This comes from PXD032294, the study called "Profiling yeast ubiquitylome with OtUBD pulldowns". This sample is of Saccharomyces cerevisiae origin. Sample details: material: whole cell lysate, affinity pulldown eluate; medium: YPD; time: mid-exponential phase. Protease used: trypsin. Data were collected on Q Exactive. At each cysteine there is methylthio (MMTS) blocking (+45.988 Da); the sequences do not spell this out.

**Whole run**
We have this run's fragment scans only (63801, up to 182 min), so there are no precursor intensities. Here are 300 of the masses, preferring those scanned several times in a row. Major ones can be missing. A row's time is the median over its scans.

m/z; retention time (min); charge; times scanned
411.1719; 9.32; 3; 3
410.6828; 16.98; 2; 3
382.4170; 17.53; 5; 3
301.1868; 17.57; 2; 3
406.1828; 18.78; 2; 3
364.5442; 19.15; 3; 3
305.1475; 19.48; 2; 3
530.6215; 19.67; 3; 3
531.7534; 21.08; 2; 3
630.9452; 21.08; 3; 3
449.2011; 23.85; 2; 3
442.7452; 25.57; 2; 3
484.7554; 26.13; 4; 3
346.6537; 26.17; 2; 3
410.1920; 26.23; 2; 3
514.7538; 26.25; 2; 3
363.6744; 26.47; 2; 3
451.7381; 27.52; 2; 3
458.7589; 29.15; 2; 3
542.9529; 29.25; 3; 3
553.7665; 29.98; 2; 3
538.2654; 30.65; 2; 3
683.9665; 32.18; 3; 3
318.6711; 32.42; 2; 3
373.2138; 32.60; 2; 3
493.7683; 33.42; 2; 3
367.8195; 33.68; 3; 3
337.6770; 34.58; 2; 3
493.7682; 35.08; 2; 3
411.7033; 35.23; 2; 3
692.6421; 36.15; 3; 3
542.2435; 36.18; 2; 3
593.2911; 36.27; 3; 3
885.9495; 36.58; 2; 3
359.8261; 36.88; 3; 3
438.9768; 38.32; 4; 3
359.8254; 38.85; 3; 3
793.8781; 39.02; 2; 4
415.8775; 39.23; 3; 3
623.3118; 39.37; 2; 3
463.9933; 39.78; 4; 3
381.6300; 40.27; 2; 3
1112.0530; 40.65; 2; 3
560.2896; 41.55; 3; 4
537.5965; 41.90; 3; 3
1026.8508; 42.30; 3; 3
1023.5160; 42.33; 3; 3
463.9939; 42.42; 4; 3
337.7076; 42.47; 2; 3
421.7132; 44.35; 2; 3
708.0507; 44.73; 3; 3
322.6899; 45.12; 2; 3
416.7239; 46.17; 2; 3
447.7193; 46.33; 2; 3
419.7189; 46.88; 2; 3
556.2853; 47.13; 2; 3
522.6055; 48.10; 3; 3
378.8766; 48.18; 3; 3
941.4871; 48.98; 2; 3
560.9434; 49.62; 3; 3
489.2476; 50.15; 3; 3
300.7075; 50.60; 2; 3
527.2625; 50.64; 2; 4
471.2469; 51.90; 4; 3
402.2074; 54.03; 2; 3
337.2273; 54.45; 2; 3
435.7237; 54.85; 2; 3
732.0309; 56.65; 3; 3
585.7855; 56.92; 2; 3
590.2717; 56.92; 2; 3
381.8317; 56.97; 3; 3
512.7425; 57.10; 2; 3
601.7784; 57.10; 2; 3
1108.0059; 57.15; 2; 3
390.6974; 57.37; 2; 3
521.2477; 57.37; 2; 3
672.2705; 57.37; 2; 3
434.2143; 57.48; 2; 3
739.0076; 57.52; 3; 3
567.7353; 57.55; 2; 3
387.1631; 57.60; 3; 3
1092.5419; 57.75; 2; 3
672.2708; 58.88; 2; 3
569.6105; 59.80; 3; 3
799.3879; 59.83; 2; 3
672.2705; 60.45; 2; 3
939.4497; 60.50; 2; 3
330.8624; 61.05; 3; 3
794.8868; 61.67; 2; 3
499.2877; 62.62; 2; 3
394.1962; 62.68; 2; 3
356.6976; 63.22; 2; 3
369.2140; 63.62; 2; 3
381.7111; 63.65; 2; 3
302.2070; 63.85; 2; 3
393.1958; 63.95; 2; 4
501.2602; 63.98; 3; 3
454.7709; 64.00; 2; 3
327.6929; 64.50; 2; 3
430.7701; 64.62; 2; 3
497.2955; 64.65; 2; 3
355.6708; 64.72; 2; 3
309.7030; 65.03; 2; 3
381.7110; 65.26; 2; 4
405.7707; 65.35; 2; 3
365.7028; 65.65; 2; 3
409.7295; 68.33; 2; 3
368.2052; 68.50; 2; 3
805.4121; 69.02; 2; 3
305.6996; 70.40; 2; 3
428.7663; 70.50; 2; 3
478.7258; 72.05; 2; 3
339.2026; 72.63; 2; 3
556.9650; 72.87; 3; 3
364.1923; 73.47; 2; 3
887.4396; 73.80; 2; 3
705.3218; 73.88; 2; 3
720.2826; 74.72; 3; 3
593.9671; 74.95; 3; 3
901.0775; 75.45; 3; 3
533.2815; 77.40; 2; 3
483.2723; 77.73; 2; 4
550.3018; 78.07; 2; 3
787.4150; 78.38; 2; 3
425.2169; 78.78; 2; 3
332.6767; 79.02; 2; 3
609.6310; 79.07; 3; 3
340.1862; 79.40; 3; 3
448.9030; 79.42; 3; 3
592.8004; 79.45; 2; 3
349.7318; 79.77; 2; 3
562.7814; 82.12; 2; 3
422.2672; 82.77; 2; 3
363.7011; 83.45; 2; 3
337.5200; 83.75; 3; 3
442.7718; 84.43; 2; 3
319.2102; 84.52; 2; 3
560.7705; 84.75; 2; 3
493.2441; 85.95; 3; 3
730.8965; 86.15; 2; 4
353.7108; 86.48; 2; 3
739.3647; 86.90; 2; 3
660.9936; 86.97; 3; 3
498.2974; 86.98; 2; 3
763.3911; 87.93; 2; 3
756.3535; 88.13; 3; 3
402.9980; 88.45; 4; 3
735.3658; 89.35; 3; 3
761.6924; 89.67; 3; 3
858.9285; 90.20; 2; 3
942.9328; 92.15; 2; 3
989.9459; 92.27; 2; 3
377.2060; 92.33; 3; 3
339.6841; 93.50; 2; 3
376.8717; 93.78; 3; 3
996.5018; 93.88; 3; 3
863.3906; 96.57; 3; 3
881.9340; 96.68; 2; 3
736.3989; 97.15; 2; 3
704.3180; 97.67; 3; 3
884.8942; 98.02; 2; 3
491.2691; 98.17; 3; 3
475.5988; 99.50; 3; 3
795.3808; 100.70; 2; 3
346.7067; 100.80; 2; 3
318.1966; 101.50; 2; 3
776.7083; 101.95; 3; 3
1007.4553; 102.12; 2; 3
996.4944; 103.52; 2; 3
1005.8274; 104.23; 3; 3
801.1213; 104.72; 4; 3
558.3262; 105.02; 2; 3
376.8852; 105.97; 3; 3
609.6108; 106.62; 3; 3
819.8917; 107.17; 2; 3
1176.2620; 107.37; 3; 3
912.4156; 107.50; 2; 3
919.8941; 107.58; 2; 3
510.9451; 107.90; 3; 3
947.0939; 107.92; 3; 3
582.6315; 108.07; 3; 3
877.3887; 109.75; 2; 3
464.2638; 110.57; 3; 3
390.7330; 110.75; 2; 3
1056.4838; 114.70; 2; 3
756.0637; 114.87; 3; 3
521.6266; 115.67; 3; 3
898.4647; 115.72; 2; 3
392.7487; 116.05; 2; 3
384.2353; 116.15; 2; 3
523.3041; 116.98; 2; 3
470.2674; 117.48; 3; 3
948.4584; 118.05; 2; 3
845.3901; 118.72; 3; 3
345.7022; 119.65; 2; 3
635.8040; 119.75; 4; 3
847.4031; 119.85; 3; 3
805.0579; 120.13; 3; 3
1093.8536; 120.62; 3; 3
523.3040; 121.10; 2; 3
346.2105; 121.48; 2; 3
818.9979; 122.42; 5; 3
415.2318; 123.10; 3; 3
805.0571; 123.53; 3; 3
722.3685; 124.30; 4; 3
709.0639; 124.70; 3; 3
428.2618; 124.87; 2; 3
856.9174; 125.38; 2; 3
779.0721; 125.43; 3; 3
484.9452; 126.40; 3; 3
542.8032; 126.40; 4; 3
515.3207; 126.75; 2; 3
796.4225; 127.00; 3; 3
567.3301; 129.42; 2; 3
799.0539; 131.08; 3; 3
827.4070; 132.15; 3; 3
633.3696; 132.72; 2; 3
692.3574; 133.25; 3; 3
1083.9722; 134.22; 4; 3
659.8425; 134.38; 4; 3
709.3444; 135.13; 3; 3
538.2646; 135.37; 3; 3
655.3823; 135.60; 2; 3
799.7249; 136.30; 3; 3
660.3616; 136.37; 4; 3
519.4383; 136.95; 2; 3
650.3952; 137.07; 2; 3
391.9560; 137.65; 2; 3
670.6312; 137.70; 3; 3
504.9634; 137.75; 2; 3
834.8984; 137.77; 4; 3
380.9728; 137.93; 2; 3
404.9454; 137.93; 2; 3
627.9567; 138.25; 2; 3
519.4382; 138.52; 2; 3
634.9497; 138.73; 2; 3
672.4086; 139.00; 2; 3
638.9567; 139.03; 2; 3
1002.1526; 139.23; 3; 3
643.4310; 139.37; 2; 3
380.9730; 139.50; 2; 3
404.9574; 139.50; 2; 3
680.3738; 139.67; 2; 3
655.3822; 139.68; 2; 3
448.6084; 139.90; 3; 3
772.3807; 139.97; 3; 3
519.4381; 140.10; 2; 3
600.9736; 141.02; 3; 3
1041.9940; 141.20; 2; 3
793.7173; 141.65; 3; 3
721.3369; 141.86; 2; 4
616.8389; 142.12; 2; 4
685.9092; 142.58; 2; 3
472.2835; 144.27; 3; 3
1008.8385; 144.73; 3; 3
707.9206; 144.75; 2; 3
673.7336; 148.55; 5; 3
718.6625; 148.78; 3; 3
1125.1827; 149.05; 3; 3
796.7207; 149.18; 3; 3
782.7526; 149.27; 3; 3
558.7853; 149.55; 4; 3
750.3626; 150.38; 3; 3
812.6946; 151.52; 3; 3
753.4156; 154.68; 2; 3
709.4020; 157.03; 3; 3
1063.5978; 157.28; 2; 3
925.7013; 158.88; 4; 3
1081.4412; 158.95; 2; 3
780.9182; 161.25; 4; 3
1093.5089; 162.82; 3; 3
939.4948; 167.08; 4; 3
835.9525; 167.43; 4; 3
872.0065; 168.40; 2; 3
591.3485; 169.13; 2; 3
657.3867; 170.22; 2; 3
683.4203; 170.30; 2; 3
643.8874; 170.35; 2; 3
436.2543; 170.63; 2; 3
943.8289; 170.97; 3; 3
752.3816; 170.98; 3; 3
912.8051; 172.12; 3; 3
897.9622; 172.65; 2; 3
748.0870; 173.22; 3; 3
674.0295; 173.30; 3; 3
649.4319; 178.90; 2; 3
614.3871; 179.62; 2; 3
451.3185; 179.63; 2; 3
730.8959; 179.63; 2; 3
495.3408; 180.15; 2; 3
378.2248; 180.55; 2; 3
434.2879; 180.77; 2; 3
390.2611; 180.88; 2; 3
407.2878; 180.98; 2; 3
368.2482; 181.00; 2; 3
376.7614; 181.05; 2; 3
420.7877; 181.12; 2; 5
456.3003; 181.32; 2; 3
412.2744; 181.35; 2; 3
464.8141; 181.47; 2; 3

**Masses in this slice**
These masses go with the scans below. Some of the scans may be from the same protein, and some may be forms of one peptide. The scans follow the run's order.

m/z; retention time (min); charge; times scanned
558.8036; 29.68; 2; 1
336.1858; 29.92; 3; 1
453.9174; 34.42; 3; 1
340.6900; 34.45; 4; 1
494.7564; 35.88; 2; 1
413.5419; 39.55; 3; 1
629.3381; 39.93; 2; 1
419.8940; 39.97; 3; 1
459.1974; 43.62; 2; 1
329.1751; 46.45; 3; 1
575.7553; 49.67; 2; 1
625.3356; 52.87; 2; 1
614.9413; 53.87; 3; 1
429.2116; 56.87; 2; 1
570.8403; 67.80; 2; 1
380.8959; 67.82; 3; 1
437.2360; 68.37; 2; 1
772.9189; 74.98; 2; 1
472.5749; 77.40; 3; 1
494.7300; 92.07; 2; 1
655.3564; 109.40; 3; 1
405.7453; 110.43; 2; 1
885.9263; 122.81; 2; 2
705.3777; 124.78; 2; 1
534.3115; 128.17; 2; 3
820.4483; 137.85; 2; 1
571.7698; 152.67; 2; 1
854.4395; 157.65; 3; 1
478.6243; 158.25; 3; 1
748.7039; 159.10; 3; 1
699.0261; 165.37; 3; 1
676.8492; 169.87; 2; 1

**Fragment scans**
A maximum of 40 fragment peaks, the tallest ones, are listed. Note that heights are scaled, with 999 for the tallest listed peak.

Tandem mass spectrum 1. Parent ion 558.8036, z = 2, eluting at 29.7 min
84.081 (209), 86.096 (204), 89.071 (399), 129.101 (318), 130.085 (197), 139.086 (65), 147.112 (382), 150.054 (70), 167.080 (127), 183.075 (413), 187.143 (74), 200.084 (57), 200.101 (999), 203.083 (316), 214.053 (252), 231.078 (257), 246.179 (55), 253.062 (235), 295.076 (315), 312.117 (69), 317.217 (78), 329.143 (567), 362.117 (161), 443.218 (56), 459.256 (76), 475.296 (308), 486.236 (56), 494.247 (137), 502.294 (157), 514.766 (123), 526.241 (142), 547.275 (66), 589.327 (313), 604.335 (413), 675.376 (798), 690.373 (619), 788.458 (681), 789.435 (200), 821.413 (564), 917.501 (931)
Candidate peptides:
#1 AQELAEATRK, 99%
Protein: Eukaryotic translation initiation factor 3 subunit A (RPG1, P38249)
Peak annotations: 84.081 imm. K-NH3, 86.096 imm. L/I, 129.101 y(1)-H2O, 130.085 y(1)-NH3, 147.112 y(1), 183.075 b(2)-NH3, 200.101 b(2), 312.117 b(3)-NH3, 329.143 b(3), 459.256 y(8)(2+), 475.296 y(4), 514.766 y(9)-NH3(2+), 604.335 y(5), 675.376 y(6), 788.458 y(7), 917.501 y(8)
Another precursor seems to contribute: M[Oxidation]M[Oxidation]MTSGQAVK/2 at m/z 558.25, with 246.179 y(2), 295.076 b(2), 317.217 y(3), 502.294 y(5), 589.327 y(6), 690.373 y(7), 821.413 y(8)

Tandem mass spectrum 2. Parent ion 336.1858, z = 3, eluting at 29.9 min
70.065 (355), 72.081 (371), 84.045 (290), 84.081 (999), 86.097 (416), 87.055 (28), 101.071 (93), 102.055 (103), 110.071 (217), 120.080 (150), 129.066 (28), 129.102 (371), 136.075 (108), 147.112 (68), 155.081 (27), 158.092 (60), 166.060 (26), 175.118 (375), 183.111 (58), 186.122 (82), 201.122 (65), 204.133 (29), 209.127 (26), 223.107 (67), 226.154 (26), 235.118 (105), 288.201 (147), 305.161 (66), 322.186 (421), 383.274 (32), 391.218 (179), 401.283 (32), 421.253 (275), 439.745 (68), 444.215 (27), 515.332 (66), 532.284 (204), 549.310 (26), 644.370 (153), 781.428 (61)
Candidate peptides:
#1 GKQGSQVFR, 99%
Protein: Y' element ATP-dependent helicase protein 1 copy 5 (YRF1-5, P0CX21) (or a close relative)
Peak annotations: 72.081 imm. V, 84.045 imm. Q-NH3, 84.081 imm. K-NH3, 101.071 imm. Q, 120.080 imm. F, 158.092 y(1)-NH3, 175.118 y(1), 186.122 b(2), 305.161 y(2)-NH3, 322.186 y(2), 421.253 y(3), 532.284 y(4)-NH3, 549.310 y(4)

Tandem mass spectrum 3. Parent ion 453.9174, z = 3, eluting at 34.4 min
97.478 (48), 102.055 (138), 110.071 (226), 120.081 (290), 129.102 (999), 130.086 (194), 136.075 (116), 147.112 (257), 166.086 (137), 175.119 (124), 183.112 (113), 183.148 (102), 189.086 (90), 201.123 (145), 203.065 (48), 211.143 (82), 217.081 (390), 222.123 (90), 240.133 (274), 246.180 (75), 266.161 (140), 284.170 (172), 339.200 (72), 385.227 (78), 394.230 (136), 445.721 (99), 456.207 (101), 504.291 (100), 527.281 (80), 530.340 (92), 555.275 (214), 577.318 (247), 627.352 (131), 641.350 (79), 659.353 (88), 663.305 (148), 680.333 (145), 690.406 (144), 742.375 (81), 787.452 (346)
Candidate peptides:
#1 EKSEVPLGHVHK, 90%
Protein: Y' element ATP-dependent helicase protein 1 copy 5 (YRF1-5, P0CX21) (or a close relative)
Peak annotations: 102.055 a(1), 110.071 imm. H, 129.102 y(1)-H2O, 130.086 y(1)-NH3, 147.112 y(1), 240.133 b(2)-H2O, 266.161 y(2)-H2O, 284.170 y(2), 394.230 y(7)(2+), 456.207 b(4)-H2O, 504.291 int PLGHV, 555.275 b(5)-H2O, 577.318 y(5), 641.350 int PLGHVH, 690.406 y(6), 787.452 y(7)

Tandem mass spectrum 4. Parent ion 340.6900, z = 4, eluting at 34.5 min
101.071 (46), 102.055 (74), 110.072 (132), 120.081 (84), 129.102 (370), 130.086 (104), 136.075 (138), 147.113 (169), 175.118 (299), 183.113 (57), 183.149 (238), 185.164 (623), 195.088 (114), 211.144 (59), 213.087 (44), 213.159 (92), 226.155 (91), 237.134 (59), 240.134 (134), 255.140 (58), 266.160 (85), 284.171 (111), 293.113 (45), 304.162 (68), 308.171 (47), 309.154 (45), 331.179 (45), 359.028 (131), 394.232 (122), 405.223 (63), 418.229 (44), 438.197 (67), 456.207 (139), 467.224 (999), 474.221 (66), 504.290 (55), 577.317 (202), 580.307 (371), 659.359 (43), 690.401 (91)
Same neutral mass as scan 3, at another charge and at about the same time. Shared peaks include that scan's y(1), y(2), y(5), y(6) and y(7)(2+).
Candidate peptides:
#1 EKSEVPLGHVHK, 99%
Protein: Y' element ATP-dependent helicase protein 1 copy 5 (YRF1-5, P0CX21) (or a close relative)
Peak annotations: 102.055 a(1), 110.072 imm. H, 129.102 y(1)-H2O, 130.086 y(1)-NH3, 147.113 y(1), 240.134 b(2)-H2O, 266.160 y(2)-H2O, 284.171 y(2), 308.171 int LGH, 394.232 y(7)(2+), 405.223 b(11)(3+), 456.207 b(4)-H2O, 474.221 b(4), 504.290 int PLGHV, 577.317 y(5), 690.401 y(6)

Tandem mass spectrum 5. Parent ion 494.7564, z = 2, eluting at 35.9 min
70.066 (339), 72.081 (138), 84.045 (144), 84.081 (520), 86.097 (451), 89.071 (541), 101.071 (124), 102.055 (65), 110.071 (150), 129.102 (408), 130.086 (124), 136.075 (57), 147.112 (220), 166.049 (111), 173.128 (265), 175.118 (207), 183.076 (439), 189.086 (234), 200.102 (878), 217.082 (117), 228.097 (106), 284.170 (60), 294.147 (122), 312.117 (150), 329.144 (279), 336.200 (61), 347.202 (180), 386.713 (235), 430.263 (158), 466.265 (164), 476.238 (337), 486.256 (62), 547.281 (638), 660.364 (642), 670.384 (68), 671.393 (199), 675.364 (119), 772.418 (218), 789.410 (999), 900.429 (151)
Against scan 1, the neutral mass is about 128.09 Da lighter. The peaks in common include that scan's b(2) and b(3). Moved by the same mass: that scan's y(4) to 347.202 (y(3) here), y(6) to 547.281 (y(5) here), y(7) to 660.364 (y(6) here), y(8) to 789.410 (y(7) here).
Candidate peptides:
#1 AQELAEATR, 99%
Protein: Eukaryotic translation initiation factor 3 subunit A (RPG1, P38249)
Peak annotations: 84.045 imm. E-H2O, 86.097 imm. L/I, 101.071 imm. Q, 102.055 imm. E, 175.118 y(1), 183.076 b(2)-NH3, 200.102 b(2), 312.117 b(3)-NH3, 329.144 b(3), 347.202 y(3), 547.281 y(5), 660.364 y(6), 789.410 y(7)

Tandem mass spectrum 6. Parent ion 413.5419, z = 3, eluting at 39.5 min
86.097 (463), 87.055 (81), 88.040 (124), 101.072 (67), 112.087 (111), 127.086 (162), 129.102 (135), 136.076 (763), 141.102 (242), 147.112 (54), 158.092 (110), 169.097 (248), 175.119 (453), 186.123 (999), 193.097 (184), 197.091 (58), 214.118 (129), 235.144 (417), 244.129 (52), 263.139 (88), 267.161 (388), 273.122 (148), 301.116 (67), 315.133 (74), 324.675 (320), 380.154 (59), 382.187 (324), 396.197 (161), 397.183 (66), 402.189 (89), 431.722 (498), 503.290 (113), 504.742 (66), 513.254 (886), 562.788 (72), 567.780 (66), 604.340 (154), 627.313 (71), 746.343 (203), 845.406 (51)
Candidate peptides:
#1 NVYVDDTTRR, 99%
Protein: Y' element ATP-dependent helicase protein 1 copy 5 (YRF1-5, P0CX21) (or a close relative)
Peak annotations: 87.055 a(1), 88.040 imm. D, 112.087 imm. R-NH3, 136.076 imm. Y, 158.092 y(1)-NH3, 175.119 y(1), 186.123 a(2), 197.091 b(2)-NH3, 214.118 b(2), 235.144 int VY-CO, 263.139 int VY, 267.161 y(4)(2+), 324.675 y(5)(2+), 382.187 y(6)(2+), 431.722 y(7)(2+), 504.742 y(8)-NH3(2+), 513.254 y(8)(2+), 562.788 y(9)(2+), 746.343 y(6)-NH3, 845.406 y(7)-NH3

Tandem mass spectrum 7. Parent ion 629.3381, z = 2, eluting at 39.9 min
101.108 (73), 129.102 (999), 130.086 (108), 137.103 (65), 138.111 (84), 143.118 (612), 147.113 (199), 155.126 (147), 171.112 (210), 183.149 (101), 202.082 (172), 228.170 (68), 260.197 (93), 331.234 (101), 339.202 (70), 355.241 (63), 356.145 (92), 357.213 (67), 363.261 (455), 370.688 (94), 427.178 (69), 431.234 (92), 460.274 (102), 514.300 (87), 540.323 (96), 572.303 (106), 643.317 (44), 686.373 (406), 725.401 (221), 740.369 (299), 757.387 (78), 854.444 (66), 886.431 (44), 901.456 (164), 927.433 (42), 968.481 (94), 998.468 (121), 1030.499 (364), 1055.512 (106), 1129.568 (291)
Candidate peptides:
#1 KVESQPEEALK, 99%
Protein: Y' element ATP-dependent helicase protein 1 copy 5 (YRF1-5, P0CX21) (or a close relative)
Peak annotations: 101.108 a(1), 129.102 y(1)-H2O, 130.086 y(1)-NH3, 147.113 y(1), 228.170 b(2), 260.197 y(2), 331.234 y(3), 339.202 b(3)-H2O, 356.145 int PEE, 357.213 b(3), 427.178 int PEEA, 460.274 y(4), 572.303 b(5), 686.373 y(6), 901.456 y(8), 927.433 b(8), 998.468 b(9), 1030.499 y(9), 1129.568 y(10)

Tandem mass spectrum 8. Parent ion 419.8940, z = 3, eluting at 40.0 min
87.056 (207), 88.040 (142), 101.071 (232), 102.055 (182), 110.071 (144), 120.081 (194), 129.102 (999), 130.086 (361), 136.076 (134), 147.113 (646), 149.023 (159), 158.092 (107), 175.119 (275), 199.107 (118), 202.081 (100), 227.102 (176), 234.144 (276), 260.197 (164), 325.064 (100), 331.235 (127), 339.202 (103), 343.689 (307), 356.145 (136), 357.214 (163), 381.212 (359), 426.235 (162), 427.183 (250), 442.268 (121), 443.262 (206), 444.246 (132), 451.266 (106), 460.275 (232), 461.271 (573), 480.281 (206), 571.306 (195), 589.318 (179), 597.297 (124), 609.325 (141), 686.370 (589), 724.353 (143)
Same neutral mass as scan 7, at another charge and at about the same time. Recurring here: scan 7's b(3), y(1), y(2), y(3), y(4) and y(6).
Candidate peptides:
#1 KVESQPEEALK, 99%
Protein: Y' element ATP-dependent helicase protein 1 copy 5 (YRF1-5, P0CX21) (or a close relative)
Peak annotations: 101.071 imm. Q, 102.055 imm. E, 129.102 y(1)-H2O, 130.086 y(1)-NH3, 147.113 y(1), 260.197 y(2), 331.235 y(3), 339.202 b(3)-H2O, 343.689 y(6)(2+), 356.145 int PEE, 357.214 b(3), 426.235 b(4)-H2O, 427.183 int PEEA, 442.268 y(4)-H2O, 444.246 b(4), 460.275 y(4), 571.306 y(5)-H2O, 589.318 y(5), 686.370 y(6)

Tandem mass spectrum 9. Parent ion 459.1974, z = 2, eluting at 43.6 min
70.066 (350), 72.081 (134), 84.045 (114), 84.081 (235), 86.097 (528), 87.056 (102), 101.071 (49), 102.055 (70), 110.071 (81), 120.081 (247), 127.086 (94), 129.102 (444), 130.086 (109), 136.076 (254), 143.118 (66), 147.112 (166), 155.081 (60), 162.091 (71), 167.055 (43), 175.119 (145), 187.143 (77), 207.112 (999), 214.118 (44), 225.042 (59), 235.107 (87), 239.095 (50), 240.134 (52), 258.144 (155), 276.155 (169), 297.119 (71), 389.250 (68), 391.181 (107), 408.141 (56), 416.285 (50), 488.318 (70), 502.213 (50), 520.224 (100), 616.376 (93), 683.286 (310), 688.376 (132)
Candidate peptides:
#1 SFYEDEK, 99%
Protein: Y' element ATP-dependent helicase protein 1 copy 5 (YRF1-5, P0CX21) (or a close relative)
Peak annotations: 84.045 imm. E-H2O, 84.081 imm. K-NH3, 102.055 imm. E, 120.081 imm. F, 129.102 y(1)-H2O, 130.086 y(1)-NH3, 136.076 imm. Y, 147.112 y(1), 207.112 a(2), 235.107 b(2), 258.144 y(2)-H2O, 276.155 y(2), 391.181 y(3), 408.141 int YED, 502.213 y(4)-H2O, 520.224 y(4), 683.286 y(5)

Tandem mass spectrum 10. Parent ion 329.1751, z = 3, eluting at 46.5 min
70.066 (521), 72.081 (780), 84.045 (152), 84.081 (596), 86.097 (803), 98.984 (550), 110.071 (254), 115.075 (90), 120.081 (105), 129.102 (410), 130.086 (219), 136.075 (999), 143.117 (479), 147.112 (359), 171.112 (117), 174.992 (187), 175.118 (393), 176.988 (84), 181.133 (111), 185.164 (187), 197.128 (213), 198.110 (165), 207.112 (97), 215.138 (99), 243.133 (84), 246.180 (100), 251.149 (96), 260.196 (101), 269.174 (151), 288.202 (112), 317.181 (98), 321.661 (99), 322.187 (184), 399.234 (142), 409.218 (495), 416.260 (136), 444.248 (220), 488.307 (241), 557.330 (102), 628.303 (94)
Candidate peptides:
#1 KSTPYSFR, 98%
Protein: Eukaryotic translation initiation factor 3 subunit A (RPG1, P38249)
Peak annotations: 70.066 imm. P, 84.081 imm. K-NH3, 120.081 imm. F, 136.075 imm. Y, 175.118 y(1), 317.181 b(3), 322.187 y(2), 409.218 y(3)

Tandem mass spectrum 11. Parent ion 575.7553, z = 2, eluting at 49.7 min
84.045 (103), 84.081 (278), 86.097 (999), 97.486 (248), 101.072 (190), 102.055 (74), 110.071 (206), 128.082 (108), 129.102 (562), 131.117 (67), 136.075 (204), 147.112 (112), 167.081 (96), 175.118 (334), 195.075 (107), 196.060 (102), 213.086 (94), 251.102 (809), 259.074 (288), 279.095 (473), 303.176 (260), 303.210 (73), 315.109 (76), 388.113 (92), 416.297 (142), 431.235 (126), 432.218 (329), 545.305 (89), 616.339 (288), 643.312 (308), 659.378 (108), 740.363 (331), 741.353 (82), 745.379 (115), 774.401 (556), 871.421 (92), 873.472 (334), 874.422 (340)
Candidate peptides:
#1 EM[Oxidation]EEAIEQR, 99%
Protein: Eukaryotic translation initiation factor 3 subunit A (RPG1, P38249)
Peak annotations: 84.045 imm. E-H2O, 86.097 imm. L/I, 101.072 imm. Q, 102.055 a(1), 175.118 y(1), 213.086 b(2)-CH4SO, 259.074 b(2)-H2O, 303.176 y(2), 388.113 b(3)-H2O, 432.218 y(3), 545.305 y(4), 616.339 y(5), 745.379 y(6), 874.422 y(7)

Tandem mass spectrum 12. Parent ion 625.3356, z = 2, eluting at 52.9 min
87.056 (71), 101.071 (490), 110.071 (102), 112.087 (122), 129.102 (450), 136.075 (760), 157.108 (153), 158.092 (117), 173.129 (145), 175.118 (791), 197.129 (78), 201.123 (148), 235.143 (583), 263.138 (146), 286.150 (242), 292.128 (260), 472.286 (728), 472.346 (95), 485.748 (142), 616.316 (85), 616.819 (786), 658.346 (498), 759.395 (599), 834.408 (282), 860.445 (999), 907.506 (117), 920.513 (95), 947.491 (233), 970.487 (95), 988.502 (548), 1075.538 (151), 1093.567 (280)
Candidate peptides:
#1 RGEIYSQIQR, 99%
Protein: Y' element ATP-dependent helicase protein 1 copy 5 (YRF1-5, P0CX21) (or a close relative)
Peak annotations: 101.071 imm. Q, 112.087 imm. R-NH3, 136.075 imm. Y, 157.108 y(1)-H2O, 158.092 y(1)-NH3, 175.118 y(1), 286.150 y(2)-NH3, 616.819 precursor-NH3(2+), 834.408 b(7), 907.506 y(7), 947.491 b(8), 1075.538 b(9), 1093.567 y(9)

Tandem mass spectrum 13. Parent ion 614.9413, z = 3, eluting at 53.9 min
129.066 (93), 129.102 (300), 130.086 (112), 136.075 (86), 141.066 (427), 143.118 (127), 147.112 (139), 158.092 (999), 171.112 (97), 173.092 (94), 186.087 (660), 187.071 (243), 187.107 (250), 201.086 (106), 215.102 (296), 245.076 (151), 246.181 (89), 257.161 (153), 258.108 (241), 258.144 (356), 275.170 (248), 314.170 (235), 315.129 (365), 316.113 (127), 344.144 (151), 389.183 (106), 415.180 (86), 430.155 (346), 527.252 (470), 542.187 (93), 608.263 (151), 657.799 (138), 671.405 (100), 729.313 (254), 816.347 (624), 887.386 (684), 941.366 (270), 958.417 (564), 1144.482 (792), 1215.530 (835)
Candidate peptides:
#1 NAEDVVAGEAASSDHDQK, 99%
Protein: Y' element ATP-dependent helicase protein 1 copy 5 (YRF1-5, P0CX21) (or a close relative)
Peak annotations: 129.066 int AG, 129.102 y(1)-H2O, 130.086 y(1)-NH3, 143.118 int VA-CO, 147.112 y(1), 158.092 a(2), 171.112 int VA, 173.092 int AE-CO, 186.087 b(2), 187.071 int GE, 187.107 int DV-CO, 201.086 int AE, 215.102 int DV, 245.076 int ED, 257.161 y(2)-H2O, 258.108 int AGE, 258.144 y(2)-NH3, 275.170 y(2), 314.170 int DVV, 315.129 b(3), 316.113 int AED, 344.144 int EDV, 415.180 int AEDV, 430.155 b(4), 527.252 y(4), 608.263 y(12)(2+), 657.799 y(13)(2+), 729.313 y(6), 816.347 y(7), 887.386 y(8), 958.417 y(9), 1144.482 y(11), 1215.530 y(12)

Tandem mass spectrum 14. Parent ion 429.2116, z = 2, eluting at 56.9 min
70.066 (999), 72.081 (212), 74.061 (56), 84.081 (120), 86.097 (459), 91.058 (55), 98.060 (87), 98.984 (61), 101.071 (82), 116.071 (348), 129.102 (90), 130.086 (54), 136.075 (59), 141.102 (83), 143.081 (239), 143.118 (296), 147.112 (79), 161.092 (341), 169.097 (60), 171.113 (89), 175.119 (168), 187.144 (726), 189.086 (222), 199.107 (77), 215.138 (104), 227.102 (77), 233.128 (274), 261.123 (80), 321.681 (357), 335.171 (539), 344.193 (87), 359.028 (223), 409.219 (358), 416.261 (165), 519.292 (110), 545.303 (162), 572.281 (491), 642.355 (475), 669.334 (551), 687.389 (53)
Against scan 10, this peptide measures about 128.09 Da lighter. The peaks in common include scan 10's y(1) and y(3). Moved by the same mass: that scan's b(3) to 189.086 (b(2) here).
Candidate peptides:
#1 STPYSFR, 95%
Protein: Eukaryotic translation initiation factor 3 subunit A (RPG1, P38249)
Peak annotations: 70.066 imm. P, 74.061 imm. T, 136.075 imm. Y, 161.092 a(2), 171.113 int TP-CO, 175.119 y(1), 189.086 b(2), 199.107 int TP, 233.128 int PY-CO, 261.123 int PY, 335.171 y(5)(2+), 409.219 y(3), 572.281 y(4), 669.334 y(5)

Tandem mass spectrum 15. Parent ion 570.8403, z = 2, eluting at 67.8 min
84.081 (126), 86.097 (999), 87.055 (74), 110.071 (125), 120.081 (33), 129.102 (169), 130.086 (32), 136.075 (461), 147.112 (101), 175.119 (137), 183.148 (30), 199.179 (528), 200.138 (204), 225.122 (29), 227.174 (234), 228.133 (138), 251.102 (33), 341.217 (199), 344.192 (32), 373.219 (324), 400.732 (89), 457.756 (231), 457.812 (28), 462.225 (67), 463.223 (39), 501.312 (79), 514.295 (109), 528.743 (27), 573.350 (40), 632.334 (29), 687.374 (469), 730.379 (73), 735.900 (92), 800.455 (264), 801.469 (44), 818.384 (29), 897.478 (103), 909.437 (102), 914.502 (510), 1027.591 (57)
Candidate peptides:
#1 LLNLDAKPTR, 99%
Protein: Eukaryotic translation initiation factor 3 subunit A (RPG1, P38249)
Peak annotations: 84.081 imm. K-NH3, 86.097 imm. L/I, 87.055 imm. N, 175.119 y(1), 199.179 a(2), 200.138 int AK, 227.174 b(2), 228.133 int LN, 341.217 b(3), 344.192 y(6)(2+), 373.219 y(3), 400.732 y(7)(2+), 457.756 y(8)(2+), 501.312 y(4), 514.295 y(9)(2+), 687.374 y(6), 800.455 y(7), 897.478 y(8)-NH3, 914.502 y(8), 1027.591 y(9)

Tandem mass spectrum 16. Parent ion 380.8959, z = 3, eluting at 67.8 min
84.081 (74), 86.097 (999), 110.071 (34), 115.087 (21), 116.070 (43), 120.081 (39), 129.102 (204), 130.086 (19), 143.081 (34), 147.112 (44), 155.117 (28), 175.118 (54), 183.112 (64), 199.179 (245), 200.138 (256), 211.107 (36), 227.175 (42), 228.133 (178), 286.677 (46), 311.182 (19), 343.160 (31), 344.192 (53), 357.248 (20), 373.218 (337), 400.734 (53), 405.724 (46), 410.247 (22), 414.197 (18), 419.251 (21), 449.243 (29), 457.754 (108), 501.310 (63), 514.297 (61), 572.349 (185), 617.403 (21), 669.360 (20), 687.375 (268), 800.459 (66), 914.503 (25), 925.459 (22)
Same neutral mass as scan 15, at another charge and at about the same time. The peaks in common include scan 15's y(4), y(6), y(6)(2+), y(7), y(7)(2+), y(8), y(8)(2+) and y(9)(2+).
Candidate peptides:
#1 LLNLDAKPTR, 99%
Protein: Eukaryotic translation initiation factor 3 subunit A (RPG1, P38249)
Peak annotations: 84.081 imm. K-NH3, 86.097 imm. L/I, 175.118 y(1), 199.179 a(2), 200.138 int AK, 227.175 b(2), 228.133 int LN, 286.677 y(5)(2+), 343.160 int NLD, 344.192 y(6)(2+), 373.218 y(3), 400.734 y(7)(2+), 414.197 int NLDA, 449.243 y(8)-NH3(2+), 457.754 y(8)(2+), 501.310 y(4), 514.297 y(9)(2+), 572.349 y(5), 669.360 y(6)-H2O, 687.375 y(6), 800.459 y(7), 914.503 y(8)

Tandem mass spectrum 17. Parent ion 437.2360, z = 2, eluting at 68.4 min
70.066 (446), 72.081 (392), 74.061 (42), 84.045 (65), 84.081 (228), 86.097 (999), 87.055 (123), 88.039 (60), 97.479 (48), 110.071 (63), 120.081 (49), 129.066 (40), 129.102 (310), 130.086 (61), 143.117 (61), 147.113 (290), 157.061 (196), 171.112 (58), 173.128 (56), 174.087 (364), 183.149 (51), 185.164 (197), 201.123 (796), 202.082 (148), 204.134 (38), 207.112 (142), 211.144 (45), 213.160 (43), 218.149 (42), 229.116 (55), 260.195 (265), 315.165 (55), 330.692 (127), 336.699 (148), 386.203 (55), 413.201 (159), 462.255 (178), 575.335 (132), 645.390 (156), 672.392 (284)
Candidate peptides:
#1 NSPLSDLK, 99%
Protein: DNA-directed RNA polymerase III subunit RPC3 (RPC82, P32349)
Peak annotations: 70.066 imm. P, 84.081 imm. K-NH3, 86.097 imm. L/I, 87.055 a(1), 88.039 imm. D, 129.102 y(1)-H2O, 130.086 y(1)-NH3, 147.113 y(1), 173.128 int LS-CO, 174.087 a(2), 183.149 int PL-CO, 201.123 int LS, 202.082 b(2), 211.144 int PL, 229.116 int DL, 260.195 y(2), 336.699 y(6)(2+), 413.201 int PLSD, 462.255 y(4), 575.335 y(5), 672.392 y(6)

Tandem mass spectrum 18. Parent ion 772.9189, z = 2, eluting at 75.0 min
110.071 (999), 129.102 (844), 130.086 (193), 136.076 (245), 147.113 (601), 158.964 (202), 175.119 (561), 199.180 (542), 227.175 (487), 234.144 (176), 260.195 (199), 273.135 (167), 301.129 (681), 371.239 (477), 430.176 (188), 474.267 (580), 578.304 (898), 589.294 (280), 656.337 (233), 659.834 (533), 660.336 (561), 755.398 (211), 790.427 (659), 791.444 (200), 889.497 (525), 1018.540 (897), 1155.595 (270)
Candidate peptides:
#1 ILYHEVAQETTLK, 99%
Protein: Y' element ATP-dependent helicase protein 1 copy 5 (YRF1-5, P0CX21) (or a close relative)
Peak annotations: 110.071 imm. H, 129.102 y(1)-H2O, 130.086 y(1)-NH3, 136.076 imm. Y, 147.113 y(1), 199.180 a(2), 227.175 b(2), 260.195 y(2), 273.135 int YH-CO, 301.129 int YH, 578.304 y(10)(2+), 656.337 b(5), 659.834 y(11)(2+), 660.336 y(11)(2+) isotope, 755.398 b(6), 790.427 y(7), 889.497 y(8), 1018.540 y(9), 1155.595 y(10)

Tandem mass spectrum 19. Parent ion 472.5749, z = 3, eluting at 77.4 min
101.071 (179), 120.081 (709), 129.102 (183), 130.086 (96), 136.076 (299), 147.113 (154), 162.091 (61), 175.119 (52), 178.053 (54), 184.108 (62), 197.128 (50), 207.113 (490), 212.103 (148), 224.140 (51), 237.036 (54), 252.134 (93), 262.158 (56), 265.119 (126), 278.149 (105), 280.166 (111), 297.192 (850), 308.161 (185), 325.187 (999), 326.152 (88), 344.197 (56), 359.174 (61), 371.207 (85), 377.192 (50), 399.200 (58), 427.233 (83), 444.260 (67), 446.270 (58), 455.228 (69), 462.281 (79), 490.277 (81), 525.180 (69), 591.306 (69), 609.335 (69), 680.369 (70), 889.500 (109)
Candidate peptides:
#1 SFYEDEKSGLIK, 90%
Protein: Y' element ATP-dependent helicase protein 1 copy 5 (YRF1-5, P0CX21) (or a close relative)
Peak annotations: 120.081 imm. F, 129.102 y(1)-H2O, 130.086 y(1)-NH3, 136.076 imm. Y, 147.113 y(1), 207.113 a(2), 591.306 y(10)(2+), 889.500 y(8)

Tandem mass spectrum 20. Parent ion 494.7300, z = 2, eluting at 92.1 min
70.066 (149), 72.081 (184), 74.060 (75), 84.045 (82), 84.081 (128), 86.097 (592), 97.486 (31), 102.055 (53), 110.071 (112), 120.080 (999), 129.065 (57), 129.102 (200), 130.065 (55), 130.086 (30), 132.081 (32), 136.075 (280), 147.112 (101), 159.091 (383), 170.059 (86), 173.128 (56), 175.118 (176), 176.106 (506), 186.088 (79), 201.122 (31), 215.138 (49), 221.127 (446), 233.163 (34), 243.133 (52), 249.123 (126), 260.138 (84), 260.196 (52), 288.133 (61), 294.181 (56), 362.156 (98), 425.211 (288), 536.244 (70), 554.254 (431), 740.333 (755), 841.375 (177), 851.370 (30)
Candidate peptides:
#1 FTWESYR, 99%
Protein: Eukaryotic translation initiation factor 3 subunit A (RPG1, P38249)
Peak annotations: 74.060 imm. T, 84.045 imm. E-H2O, 102.055 imm. E, 120.080 imm. F, 136.075 imm. Y, 159.091 imm. W, 175.118 y(1), 221.127 a(2), 249.123 b(2), 260.138 int TW-CO, 288.133 int TW, 362.156 y(5)-NH3(2+), 425.211 y(3), 536.244 y(4)-H2O, 554.254 y(4), 740.333 y(5), 841.375 y(6)

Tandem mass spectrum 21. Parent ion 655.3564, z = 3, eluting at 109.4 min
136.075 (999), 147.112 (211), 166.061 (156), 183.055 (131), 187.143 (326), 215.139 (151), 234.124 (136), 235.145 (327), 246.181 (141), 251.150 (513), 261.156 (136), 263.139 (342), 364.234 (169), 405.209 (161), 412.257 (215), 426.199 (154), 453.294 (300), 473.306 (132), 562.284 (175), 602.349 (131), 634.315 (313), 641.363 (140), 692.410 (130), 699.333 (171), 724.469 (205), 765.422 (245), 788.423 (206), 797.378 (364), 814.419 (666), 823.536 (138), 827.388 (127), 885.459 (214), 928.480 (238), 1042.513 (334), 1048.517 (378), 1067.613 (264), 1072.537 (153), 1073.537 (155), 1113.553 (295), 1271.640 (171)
Candidate peptides:
#1 RAPKPSTLANYYENLVK, 99%
Protein: Eukaryotic translation initiation factor 3 subunit A (RPG1, P38249)
Peak annotations: 136.075 imm. Y, 147.112 y(1), 246.181 y(2), 453.294 b(4), 473.306 y(4), 602.349 y(5), 928.480 y(7), 1042.513 y(8), 1113.553 y(9)

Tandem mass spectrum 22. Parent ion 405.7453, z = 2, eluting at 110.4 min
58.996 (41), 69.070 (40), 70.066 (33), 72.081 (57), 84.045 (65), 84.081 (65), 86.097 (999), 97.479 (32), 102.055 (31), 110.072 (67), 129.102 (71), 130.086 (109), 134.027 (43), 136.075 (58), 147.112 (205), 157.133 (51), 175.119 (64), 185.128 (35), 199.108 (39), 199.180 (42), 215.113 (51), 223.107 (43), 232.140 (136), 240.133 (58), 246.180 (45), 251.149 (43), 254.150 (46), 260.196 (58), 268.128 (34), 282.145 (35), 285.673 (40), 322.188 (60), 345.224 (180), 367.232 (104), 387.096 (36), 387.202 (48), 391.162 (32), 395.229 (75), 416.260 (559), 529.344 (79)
Candidate peptides:
#1 [Gln->pyro-Glu]-QGLIALGR, 99%
Protein: Y' element ATP-dependent helicase protein 1 copy 5 (YRF1-5, P0CX21) (or a close relative)
Peak annotations: 84.045 a(1), 86.097 imm. L/I, 157.133 int IA-CO, 175.119 y(1), 185.128 int IA, 215.113 y(2)-NH3, 232.140 y(2), 254.150 a(3), 282.145 b(3), 345.224 y(3), 367.232 a(4), 395.229 b(4), 416.260 y(4), 529.344 y(5)

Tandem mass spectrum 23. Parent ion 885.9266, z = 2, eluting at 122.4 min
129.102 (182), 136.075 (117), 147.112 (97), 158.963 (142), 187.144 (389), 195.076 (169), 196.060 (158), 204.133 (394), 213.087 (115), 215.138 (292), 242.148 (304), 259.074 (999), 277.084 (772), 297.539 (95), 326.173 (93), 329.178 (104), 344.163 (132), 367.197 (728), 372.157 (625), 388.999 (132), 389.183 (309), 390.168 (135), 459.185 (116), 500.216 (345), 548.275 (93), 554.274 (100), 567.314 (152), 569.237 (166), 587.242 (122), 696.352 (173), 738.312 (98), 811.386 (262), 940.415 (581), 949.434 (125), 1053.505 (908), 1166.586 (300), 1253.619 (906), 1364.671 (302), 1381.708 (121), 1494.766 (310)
Candidate peptides:
#1 EM[Oxidation]LQSIIEDESIYGK, 99%
Protein: Eukaryotic translation initiation factor 3 subunit A (RPG1, P38249)
Peak annotations: 129.102 y(1)-H2O, 136.075 imm. Y, 147.112 y(1), 204.133 y(2), 213.087 b(2)-CH4SO, 242.148 int LQ, 259.074 b(2)-H2O, 277.084 b(2), 326.173 b(3)-CH4SO, 329.178 int LQS, 367.197 y(3), 372.157 b(3)-H2O, 389.183 int M[Oxidation]LQ, 390.168 b(3), 500.216 b(4)-H2O, 567.314 y(5), 587.242 b(5)-H2O, 696.352 y(6), 811.386 y(7), 940.415 y(8), 1053.505 y(9), 1166.586 y(10), 1253.619 y(11), 1494.766 y(13)

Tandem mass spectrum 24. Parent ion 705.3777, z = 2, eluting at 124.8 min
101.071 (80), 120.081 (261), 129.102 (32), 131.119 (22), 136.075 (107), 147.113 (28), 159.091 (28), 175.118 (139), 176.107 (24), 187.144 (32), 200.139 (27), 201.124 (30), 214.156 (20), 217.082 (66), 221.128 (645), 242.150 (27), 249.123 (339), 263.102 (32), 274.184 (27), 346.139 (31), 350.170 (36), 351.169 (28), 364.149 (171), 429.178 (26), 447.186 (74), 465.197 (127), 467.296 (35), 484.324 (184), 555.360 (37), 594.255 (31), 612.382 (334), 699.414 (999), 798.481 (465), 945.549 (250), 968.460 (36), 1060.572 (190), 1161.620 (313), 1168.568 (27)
Candidate peptides:
#1 TFTDFVSGAPIVR, 99%
Protein: Y' element ATP-dependent helicase protein 1 copy 5 (YRF1-5, P0CX21) (or a close relative)
Peak annotations: 120.081 imm. F, 175.118 y(1), 217.082 int TD, 221.128 a(2), 249.123 b(2), 263.102 int DF, 274.184 y(2), 346.139 int FTD-H2O, 350.170 b(3), 364.149 int FTD, 447.186 b(4)-H2O, 465.197 b(4), 467.296 y(4)-NH3, 484.324 y(4), 555.360 y(5), 594.255 b(5)-H2O, 612.382 y(6), 699.414 y(7), 798.481 y(8), 945.549 y(9), 1060.572 y(10), 1161.620 y(11)

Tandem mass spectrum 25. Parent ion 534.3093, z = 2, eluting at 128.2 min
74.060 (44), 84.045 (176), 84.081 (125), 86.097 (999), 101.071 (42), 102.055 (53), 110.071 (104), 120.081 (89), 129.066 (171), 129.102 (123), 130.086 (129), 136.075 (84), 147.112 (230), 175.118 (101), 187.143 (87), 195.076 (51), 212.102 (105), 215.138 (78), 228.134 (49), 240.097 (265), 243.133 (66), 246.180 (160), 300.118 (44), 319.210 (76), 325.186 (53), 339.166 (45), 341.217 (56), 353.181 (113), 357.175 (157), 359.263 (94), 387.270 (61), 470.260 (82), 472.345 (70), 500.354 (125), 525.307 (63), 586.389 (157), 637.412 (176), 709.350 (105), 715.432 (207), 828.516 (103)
Candidate peptides:
#1 [Gln->pyro-Glu]-QQLENLLVK, 99%
Protein: Eukaryotic translation initiation factor 3 subunit A (RPG1, P38249)
Peak annotations: 84.045 a(1), 84.081 imm. K-NH3, 86.097 imm. L/I, 101.071 imm. Q, 102.055 imm. E, 129.102 y(1)-H2O, 130.086 y(1)-NH3, 147.112 y(1), 212.102 a(2), 215.138 int LE-CO, 228.134 int NL, 240.097 b(2), 243.133 int LE, 246.180 y(2), 325.186 a(3), 339.166 int LEN-H2O, 341.217 int NLL, 353.181 b(3), 357.175 int LEN, 359.263 y(3), 470.260 int LENL, 472.345 y(4), 586.389 y(5), 709.350 b(6), 715.432 y(6), 828.516 y(7)

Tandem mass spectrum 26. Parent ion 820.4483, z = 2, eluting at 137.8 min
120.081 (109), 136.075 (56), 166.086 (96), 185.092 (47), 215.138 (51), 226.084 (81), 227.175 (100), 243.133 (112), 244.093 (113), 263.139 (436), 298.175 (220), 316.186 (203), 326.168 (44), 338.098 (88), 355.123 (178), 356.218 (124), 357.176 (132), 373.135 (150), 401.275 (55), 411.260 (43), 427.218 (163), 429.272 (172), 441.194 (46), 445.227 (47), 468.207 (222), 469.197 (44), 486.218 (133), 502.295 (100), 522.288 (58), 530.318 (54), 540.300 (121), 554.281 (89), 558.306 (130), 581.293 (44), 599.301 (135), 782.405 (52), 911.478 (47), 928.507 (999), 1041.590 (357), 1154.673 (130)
Candidate peptides:
#1 ENELLLPSELNQLK, 90%
Protein: DNA-directed RNA polymerase III subunit RPC3 (RPC82, P32349)
Peak annotations: 185.092 int PS, 215.138 int EL-CO, 226.084 b(2)-H2O, 227.175 int LL, 243.133 int EL, 244.093 b(2), 298.175 int LPS, 355.123 b(3)-H2O, 356.218 int ELL, 357.176 int NEL, 373.135 b(3), 411.260 int LLPS, 427.218 int LPSE, 468.207 b(4)-H2O, 486.218 b(4), 502.295 y(4), 581.293 b(5)-H2O, 599.301 b(5), 911.478 y(8)-NH3, 928.507 y(8), 1041.590 y(9), 1154.673 y(10)

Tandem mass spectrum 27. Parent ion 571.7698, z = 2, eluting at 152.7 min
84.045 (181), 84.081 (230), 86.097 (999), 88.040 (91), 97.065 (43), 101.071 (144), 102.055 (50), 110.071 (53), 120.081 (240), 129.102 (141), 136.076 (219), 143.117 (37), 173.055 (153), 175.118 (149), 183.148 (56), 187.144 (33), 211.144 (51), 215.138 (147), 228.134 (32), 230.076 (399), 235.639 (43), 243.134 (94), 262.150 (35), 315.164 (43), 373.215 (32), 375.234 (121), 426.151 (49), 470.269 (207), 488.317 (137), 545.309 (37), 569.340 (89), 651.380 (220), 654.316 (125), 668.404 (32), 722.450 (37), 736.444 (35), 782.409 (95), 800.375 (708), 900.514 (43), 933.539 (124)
Candidate peptides:
#1 DGGLCYLLSR, 99%
Protein: Y' element ATP-dependent helicase protein 1 copy 5 (YRF1-5, P0CX21) (or a close relative)
Peak annotations: 86.097 imm. L/I, 88.040 a(1), 136.076 imm. Y, 173.055 b(2), 175.118 y(1), 228.134 int GGL, 230.076 b(3), 262.150 y(2), 375.234 y(3), 426.151 int LCY, 488.317 y(4), 651.380 y(5), 800.375 y(6)

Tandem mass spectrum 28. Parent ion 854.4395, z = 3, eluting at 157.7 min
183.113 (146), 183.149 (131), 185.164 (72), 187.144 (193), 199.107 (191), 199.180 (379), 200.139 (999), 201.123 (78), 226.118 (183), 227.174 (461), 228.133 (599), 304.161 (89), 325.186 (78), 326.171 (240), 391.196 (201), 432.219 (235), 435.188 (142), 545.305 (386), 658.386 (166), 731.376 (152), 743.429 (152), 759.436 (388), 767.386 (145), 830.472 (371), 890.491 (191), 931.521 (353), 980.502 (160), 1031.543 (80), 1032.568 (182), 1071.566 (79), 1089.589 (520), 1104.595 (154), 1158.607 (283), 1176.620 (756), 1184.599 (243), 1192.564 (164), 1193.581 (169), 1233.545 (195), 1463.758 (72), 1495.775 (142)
Candidate peptides:
#1 NIYGVDSFSLTSVSGTTATLLQER with an M+2 precursor, 99%
Protein: Y' element ATP-dependent helicase protein 1 copy 5 (YRF1-5, P0CX21) (or a close relative)
Peak annotations: 183.113 int SL-H2O, 199.180 int LL-CO, 200.139 a(2), 201.123 int SL, 227.174 int LL, 228.133 b(2), 304.161 y(2), 391.196 b(3), 432.219 y(3), 435.188 int YGVD, 545.305 y(4), 658.386 y(5), 759.436 y(6), 830.472 y(7), 931.521 y(8), 1032.568 y(9), 1089.589 y(10), 1158.607 y(11)-H2O, 1176.620 y(11), 1463.758 y(14)

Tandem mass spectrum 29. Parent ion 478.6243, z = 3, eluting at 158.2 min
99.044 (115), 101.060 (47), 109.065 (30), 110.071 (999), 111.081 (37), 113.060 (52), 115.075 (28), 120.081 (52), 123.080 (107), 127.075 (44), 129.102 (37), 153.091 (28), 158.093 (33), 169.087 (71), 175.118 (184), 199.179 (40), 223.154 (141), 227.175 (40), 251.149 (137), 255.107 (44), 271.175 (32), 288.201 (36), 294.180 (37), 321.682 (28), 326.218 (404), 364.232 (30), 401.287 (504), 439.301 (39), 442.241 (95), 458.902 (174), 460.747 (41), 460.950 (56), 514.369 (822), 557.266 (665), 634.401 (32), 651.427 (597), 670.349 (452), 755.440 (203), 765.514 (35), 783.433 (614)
Candidate peptides:
#1 DRLGDILHIILR, 99%
Protein: Y' element ATP-dependent helicase protein 1 copy 5 (YRF1-5, P0CX21) (or a close relative)
Peak annotations: 110.071 imm. H, 158.093 y(1)-NH3, 175.118 y(1), 199.179 int IL-CO, 223.154 int LH-CO, 227.175 int IL, 251.149 int LH, 255.107 b(2)-NH3, 271.175 y(2)-NH3, 288.201 y(2), 326.218 y(5)(2+), 364.232 int ILH, 401.287 y(3), 439.301 y(7)(2+), 442.241 b(4), 460.747 b(8)(2+), 514.369 y(4), 557.266 b(5), 634.401 y(5)-NH3, 651.427 y(5), 670.349 b(6), 755.440 a(7), 783.433 b(7)

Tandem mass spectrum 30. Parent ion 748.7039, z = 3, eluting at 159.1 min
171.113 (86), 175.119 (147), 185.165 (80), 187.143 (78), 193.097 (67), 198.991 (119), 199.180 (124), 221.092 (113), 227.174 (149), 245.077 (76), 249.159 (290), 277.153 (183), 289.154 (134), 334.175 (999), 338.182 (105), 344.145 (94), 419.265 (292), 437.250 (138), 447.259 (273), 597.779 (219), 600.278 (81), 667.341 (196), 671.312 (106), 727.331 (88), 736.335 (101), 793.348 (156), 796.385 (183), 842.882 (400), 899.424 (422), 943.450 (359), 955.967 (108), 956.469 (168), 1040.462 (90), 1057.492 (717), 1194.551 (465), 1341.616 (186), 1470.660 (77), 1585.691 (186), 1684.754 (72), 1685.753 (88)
Candidate peptides:
#1 LGYLIVDEFHNFETEVYR, 99%
Protein: Y' element ATP-dependent helicase protein 1 copy 5 (YRF1-5, P0CX21) (or a close relative)
Peak annotations: 171.113 b(2), 175.119 y(1), 193.097 int GY-CO, 199.180 int LI-CO, 221.092 int GY, 227.174 int LI, 245.077 int DE, 249.159 int YL-CO, 277.153 int YL, 334.175 b(3), 338.182 y(2), 344.145 int VDE, 419.265 a(4), 437.250 y(3), 447.259 b(4), 597.779 y(9)(2+), 667.341 y(5), 671.312 y(10)(2+), 793.348 y(12)(2+), 796.385 y(6), 842.882 y(13)(2+), 899.424 y(14)(2+), 943.450 y(7), 955.967 y(15)(2+), 956.469 y(15)(2+) isotope, 1040.462 y(8)-NH3, 1057.492 y(8), 1194.551 y(9), 1341.616 y(10), 1470.660 y(11), 1585.691 y(12), 1684.754 y(13), 1685.753 y(13) isotope

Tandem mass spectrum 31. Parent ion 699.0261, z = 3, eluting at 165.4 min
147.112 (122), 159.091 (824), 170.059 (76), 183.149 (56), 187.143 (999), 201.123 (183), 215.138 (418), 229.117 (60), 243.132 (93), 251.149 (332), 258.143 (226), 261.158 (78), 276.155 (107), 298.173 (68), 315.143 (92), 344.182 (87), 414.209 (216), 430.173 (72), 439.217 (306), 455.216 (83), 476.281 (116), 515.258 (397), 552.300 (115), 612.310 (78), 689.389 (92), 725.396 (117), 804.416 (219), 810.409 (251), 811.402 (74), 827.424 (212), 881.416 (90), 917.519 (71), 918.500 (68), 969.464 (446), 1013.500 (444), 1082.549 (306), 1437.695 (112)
Candidate peptides:
#1 LHYTPIEDLWQFLYEK, 99%
Protein: DNA-directed RNA polymerase III subunit RPC3 (RPC82, P32349)
Peak annotations: 147.112 y(1), 159.091 imm. W, 201.123 int DL-CO, 215.138 int IE-CO, 229.117 int DL, 243.132 int IE, 251.149 b(2), 258.143 y(2)-H2O, 261.158 int FL, 276.155 y(2), 315.143 int WQ, 414.209 b(3), 439.217 y(3), 515.258 b(4), 552.300 y(4), 612.310 b(5), 725.396 b(6), 827.424 y(6), 969.464 b(8), 1013.500 y(7), 1082.549 b(9)

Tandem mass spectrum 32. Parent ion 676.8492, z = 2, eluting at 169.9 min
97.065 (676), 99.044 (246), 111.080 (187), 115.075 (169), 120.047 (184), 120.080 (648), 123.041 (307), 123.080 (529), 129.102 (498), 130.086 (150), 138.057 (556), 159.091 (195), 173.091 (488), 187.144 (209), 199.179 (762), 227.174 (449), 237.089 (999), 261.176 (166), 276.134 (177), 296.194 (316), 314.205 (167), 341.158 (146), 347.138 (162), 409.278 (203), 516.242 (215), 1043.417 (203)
Candidate peptides:
#1 LLSLWEVFQM[Oxidation]A, 90%
Protein: DNA-directed RNA polymerase III subunit RPC3 (RPC82, P32349)
Peak annotations: 120.080 imm. F, 159.091 imm. W, 173.091 y(2)-CH4SO, 199.179 a(2), 227.174 b(2), 237.089 y(2), 276.134 int FQ, 296.194 b(3)-H2O, 314.205 b(3), 347.138 y(3)-H2O, 409.278 b(4)-H2O, 516.242 int SLWE

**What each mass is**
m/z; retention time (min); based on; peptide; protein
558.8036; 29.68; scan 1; AQELAEATRK; RPG1
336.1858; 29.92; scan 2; GKQGSQVFR; YRF1-5 (or a close relative)
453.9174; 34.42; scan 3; EKSEVPLGHVHK; YRF1-5 (or a close relative)
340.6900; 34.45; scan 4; EKSEVPLGHVHK; YRF1-5 (or a close relative)
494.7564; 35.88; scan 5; AQELAEATR; RPG1
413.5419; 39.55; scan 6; NVYVDDTTRR; YRF1-5 (or a close relative)
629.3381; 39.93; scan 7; KVESQPEEALK; YRF1-5 (or a close relative)
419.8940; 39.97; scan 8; KVESQPEEALK; YRF1-5 (or a close relative)
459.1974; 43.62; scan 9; SFYEDEK; YRF1-5 (or a close relative)
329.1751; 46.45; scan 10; KSTPYSFR; RPG1
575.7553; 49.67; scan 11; EM[Oxidation]EEAIEQR; RPG1
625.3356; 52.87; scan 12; RGEIYSQIQR; YRF1-5 (or a close relative)
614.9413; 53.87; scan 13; NAEDVVAGEAASSDHDQK; YRF1-5 (or a close relative)
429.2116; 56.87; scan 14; STPYSFR; RPG1
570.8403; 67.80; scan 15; LLNLDAKPTR; RPG1
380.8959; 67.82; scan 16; LLNLDAKPTR; RPG1
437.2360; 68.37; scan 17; NSPLSDLK; RPC82
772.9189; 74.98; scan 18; ILYHEVAQETTLK; YRF1-5 (or a close relative)
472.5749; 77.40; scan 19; SFYEDEKSGLIK; YRF1-5 (or a close relative)
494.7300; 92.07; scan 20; FTWESYR; RPG1
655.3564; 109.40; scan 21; RAPKPSTLANYYENLVK; RPG1
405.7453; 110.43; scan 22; [Gln->pyro-Glu]-QGLIALGR; YRF1-5 (or a close relative)
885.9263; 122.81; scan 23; EM[Oxidation]LQSIIEDESIYGK; RPG1
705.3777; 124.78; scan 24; TFTDFVSGAPIVR; YRF1-5 (or a close relative)
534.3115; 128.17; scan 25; [Gln->pyro-Glu]-QQLENLLVK; RPG1
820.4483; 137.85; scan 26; ENELLLPSELNQLK; RPC82
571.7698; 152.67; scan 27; DGGLCYLLSR; YRF1-5 (or a close relative)
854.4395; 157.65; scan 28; NIYGVDSFSLTSVSGTTATLLQER with an M+2 precursor; YRF1-5 (or a close relative)
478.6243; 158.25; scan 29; DRLGDILHIILR; YRF1-5 (or a close relative)
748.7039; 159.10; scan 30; LGYLIVDEFHNFETEVYR; YRF1-5 (or a close relative)
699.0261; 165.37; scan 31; LHYTPIEDLWQFLYEK; RPC82
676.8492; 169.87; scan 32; LLSLWEVFQM[Oxidation]A; RPC82

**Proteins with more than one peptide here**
- Scans 1, 5, 10, 11, 14, 15, 16, 20, 21, 23 and 25: 10 peptides of Eukaryotic translation initiation factor 3 subunit A (RPG1, P38249). These scans cover residues 157-163, 272-288, 354-363, 365-379, 402-410, 847-856, 867-874 and 908-916 of its 964 residues.
- Scans 2, 3, 4, 6, 7, 8, 9, 12, 13, 18, 19, 22, 24, 27, 28, 29 and 30: 15 peptides of Y' element ATP-dependent helicase protein 1 copy 5 (YRF1-5, P0CX21). These scans cover residues 45-56, 172-184, 259-270, 360-372, 526-535, 653-660, 690-713, 737-754, 914-931, 1006-1017, 1021-1031, 1135-1144, 1552-1561 and 1584-1592 of its 1796 residues. Each could also come from a close relative.
- Scans 17, 26, 31 and 32: 4 peptides of DNA-directed RNA polymerase III subunit RPC3 (RPC82, P32349). These scans cover residues 206-221, 229-236, 615-628 and 644-654 of its 654 residues.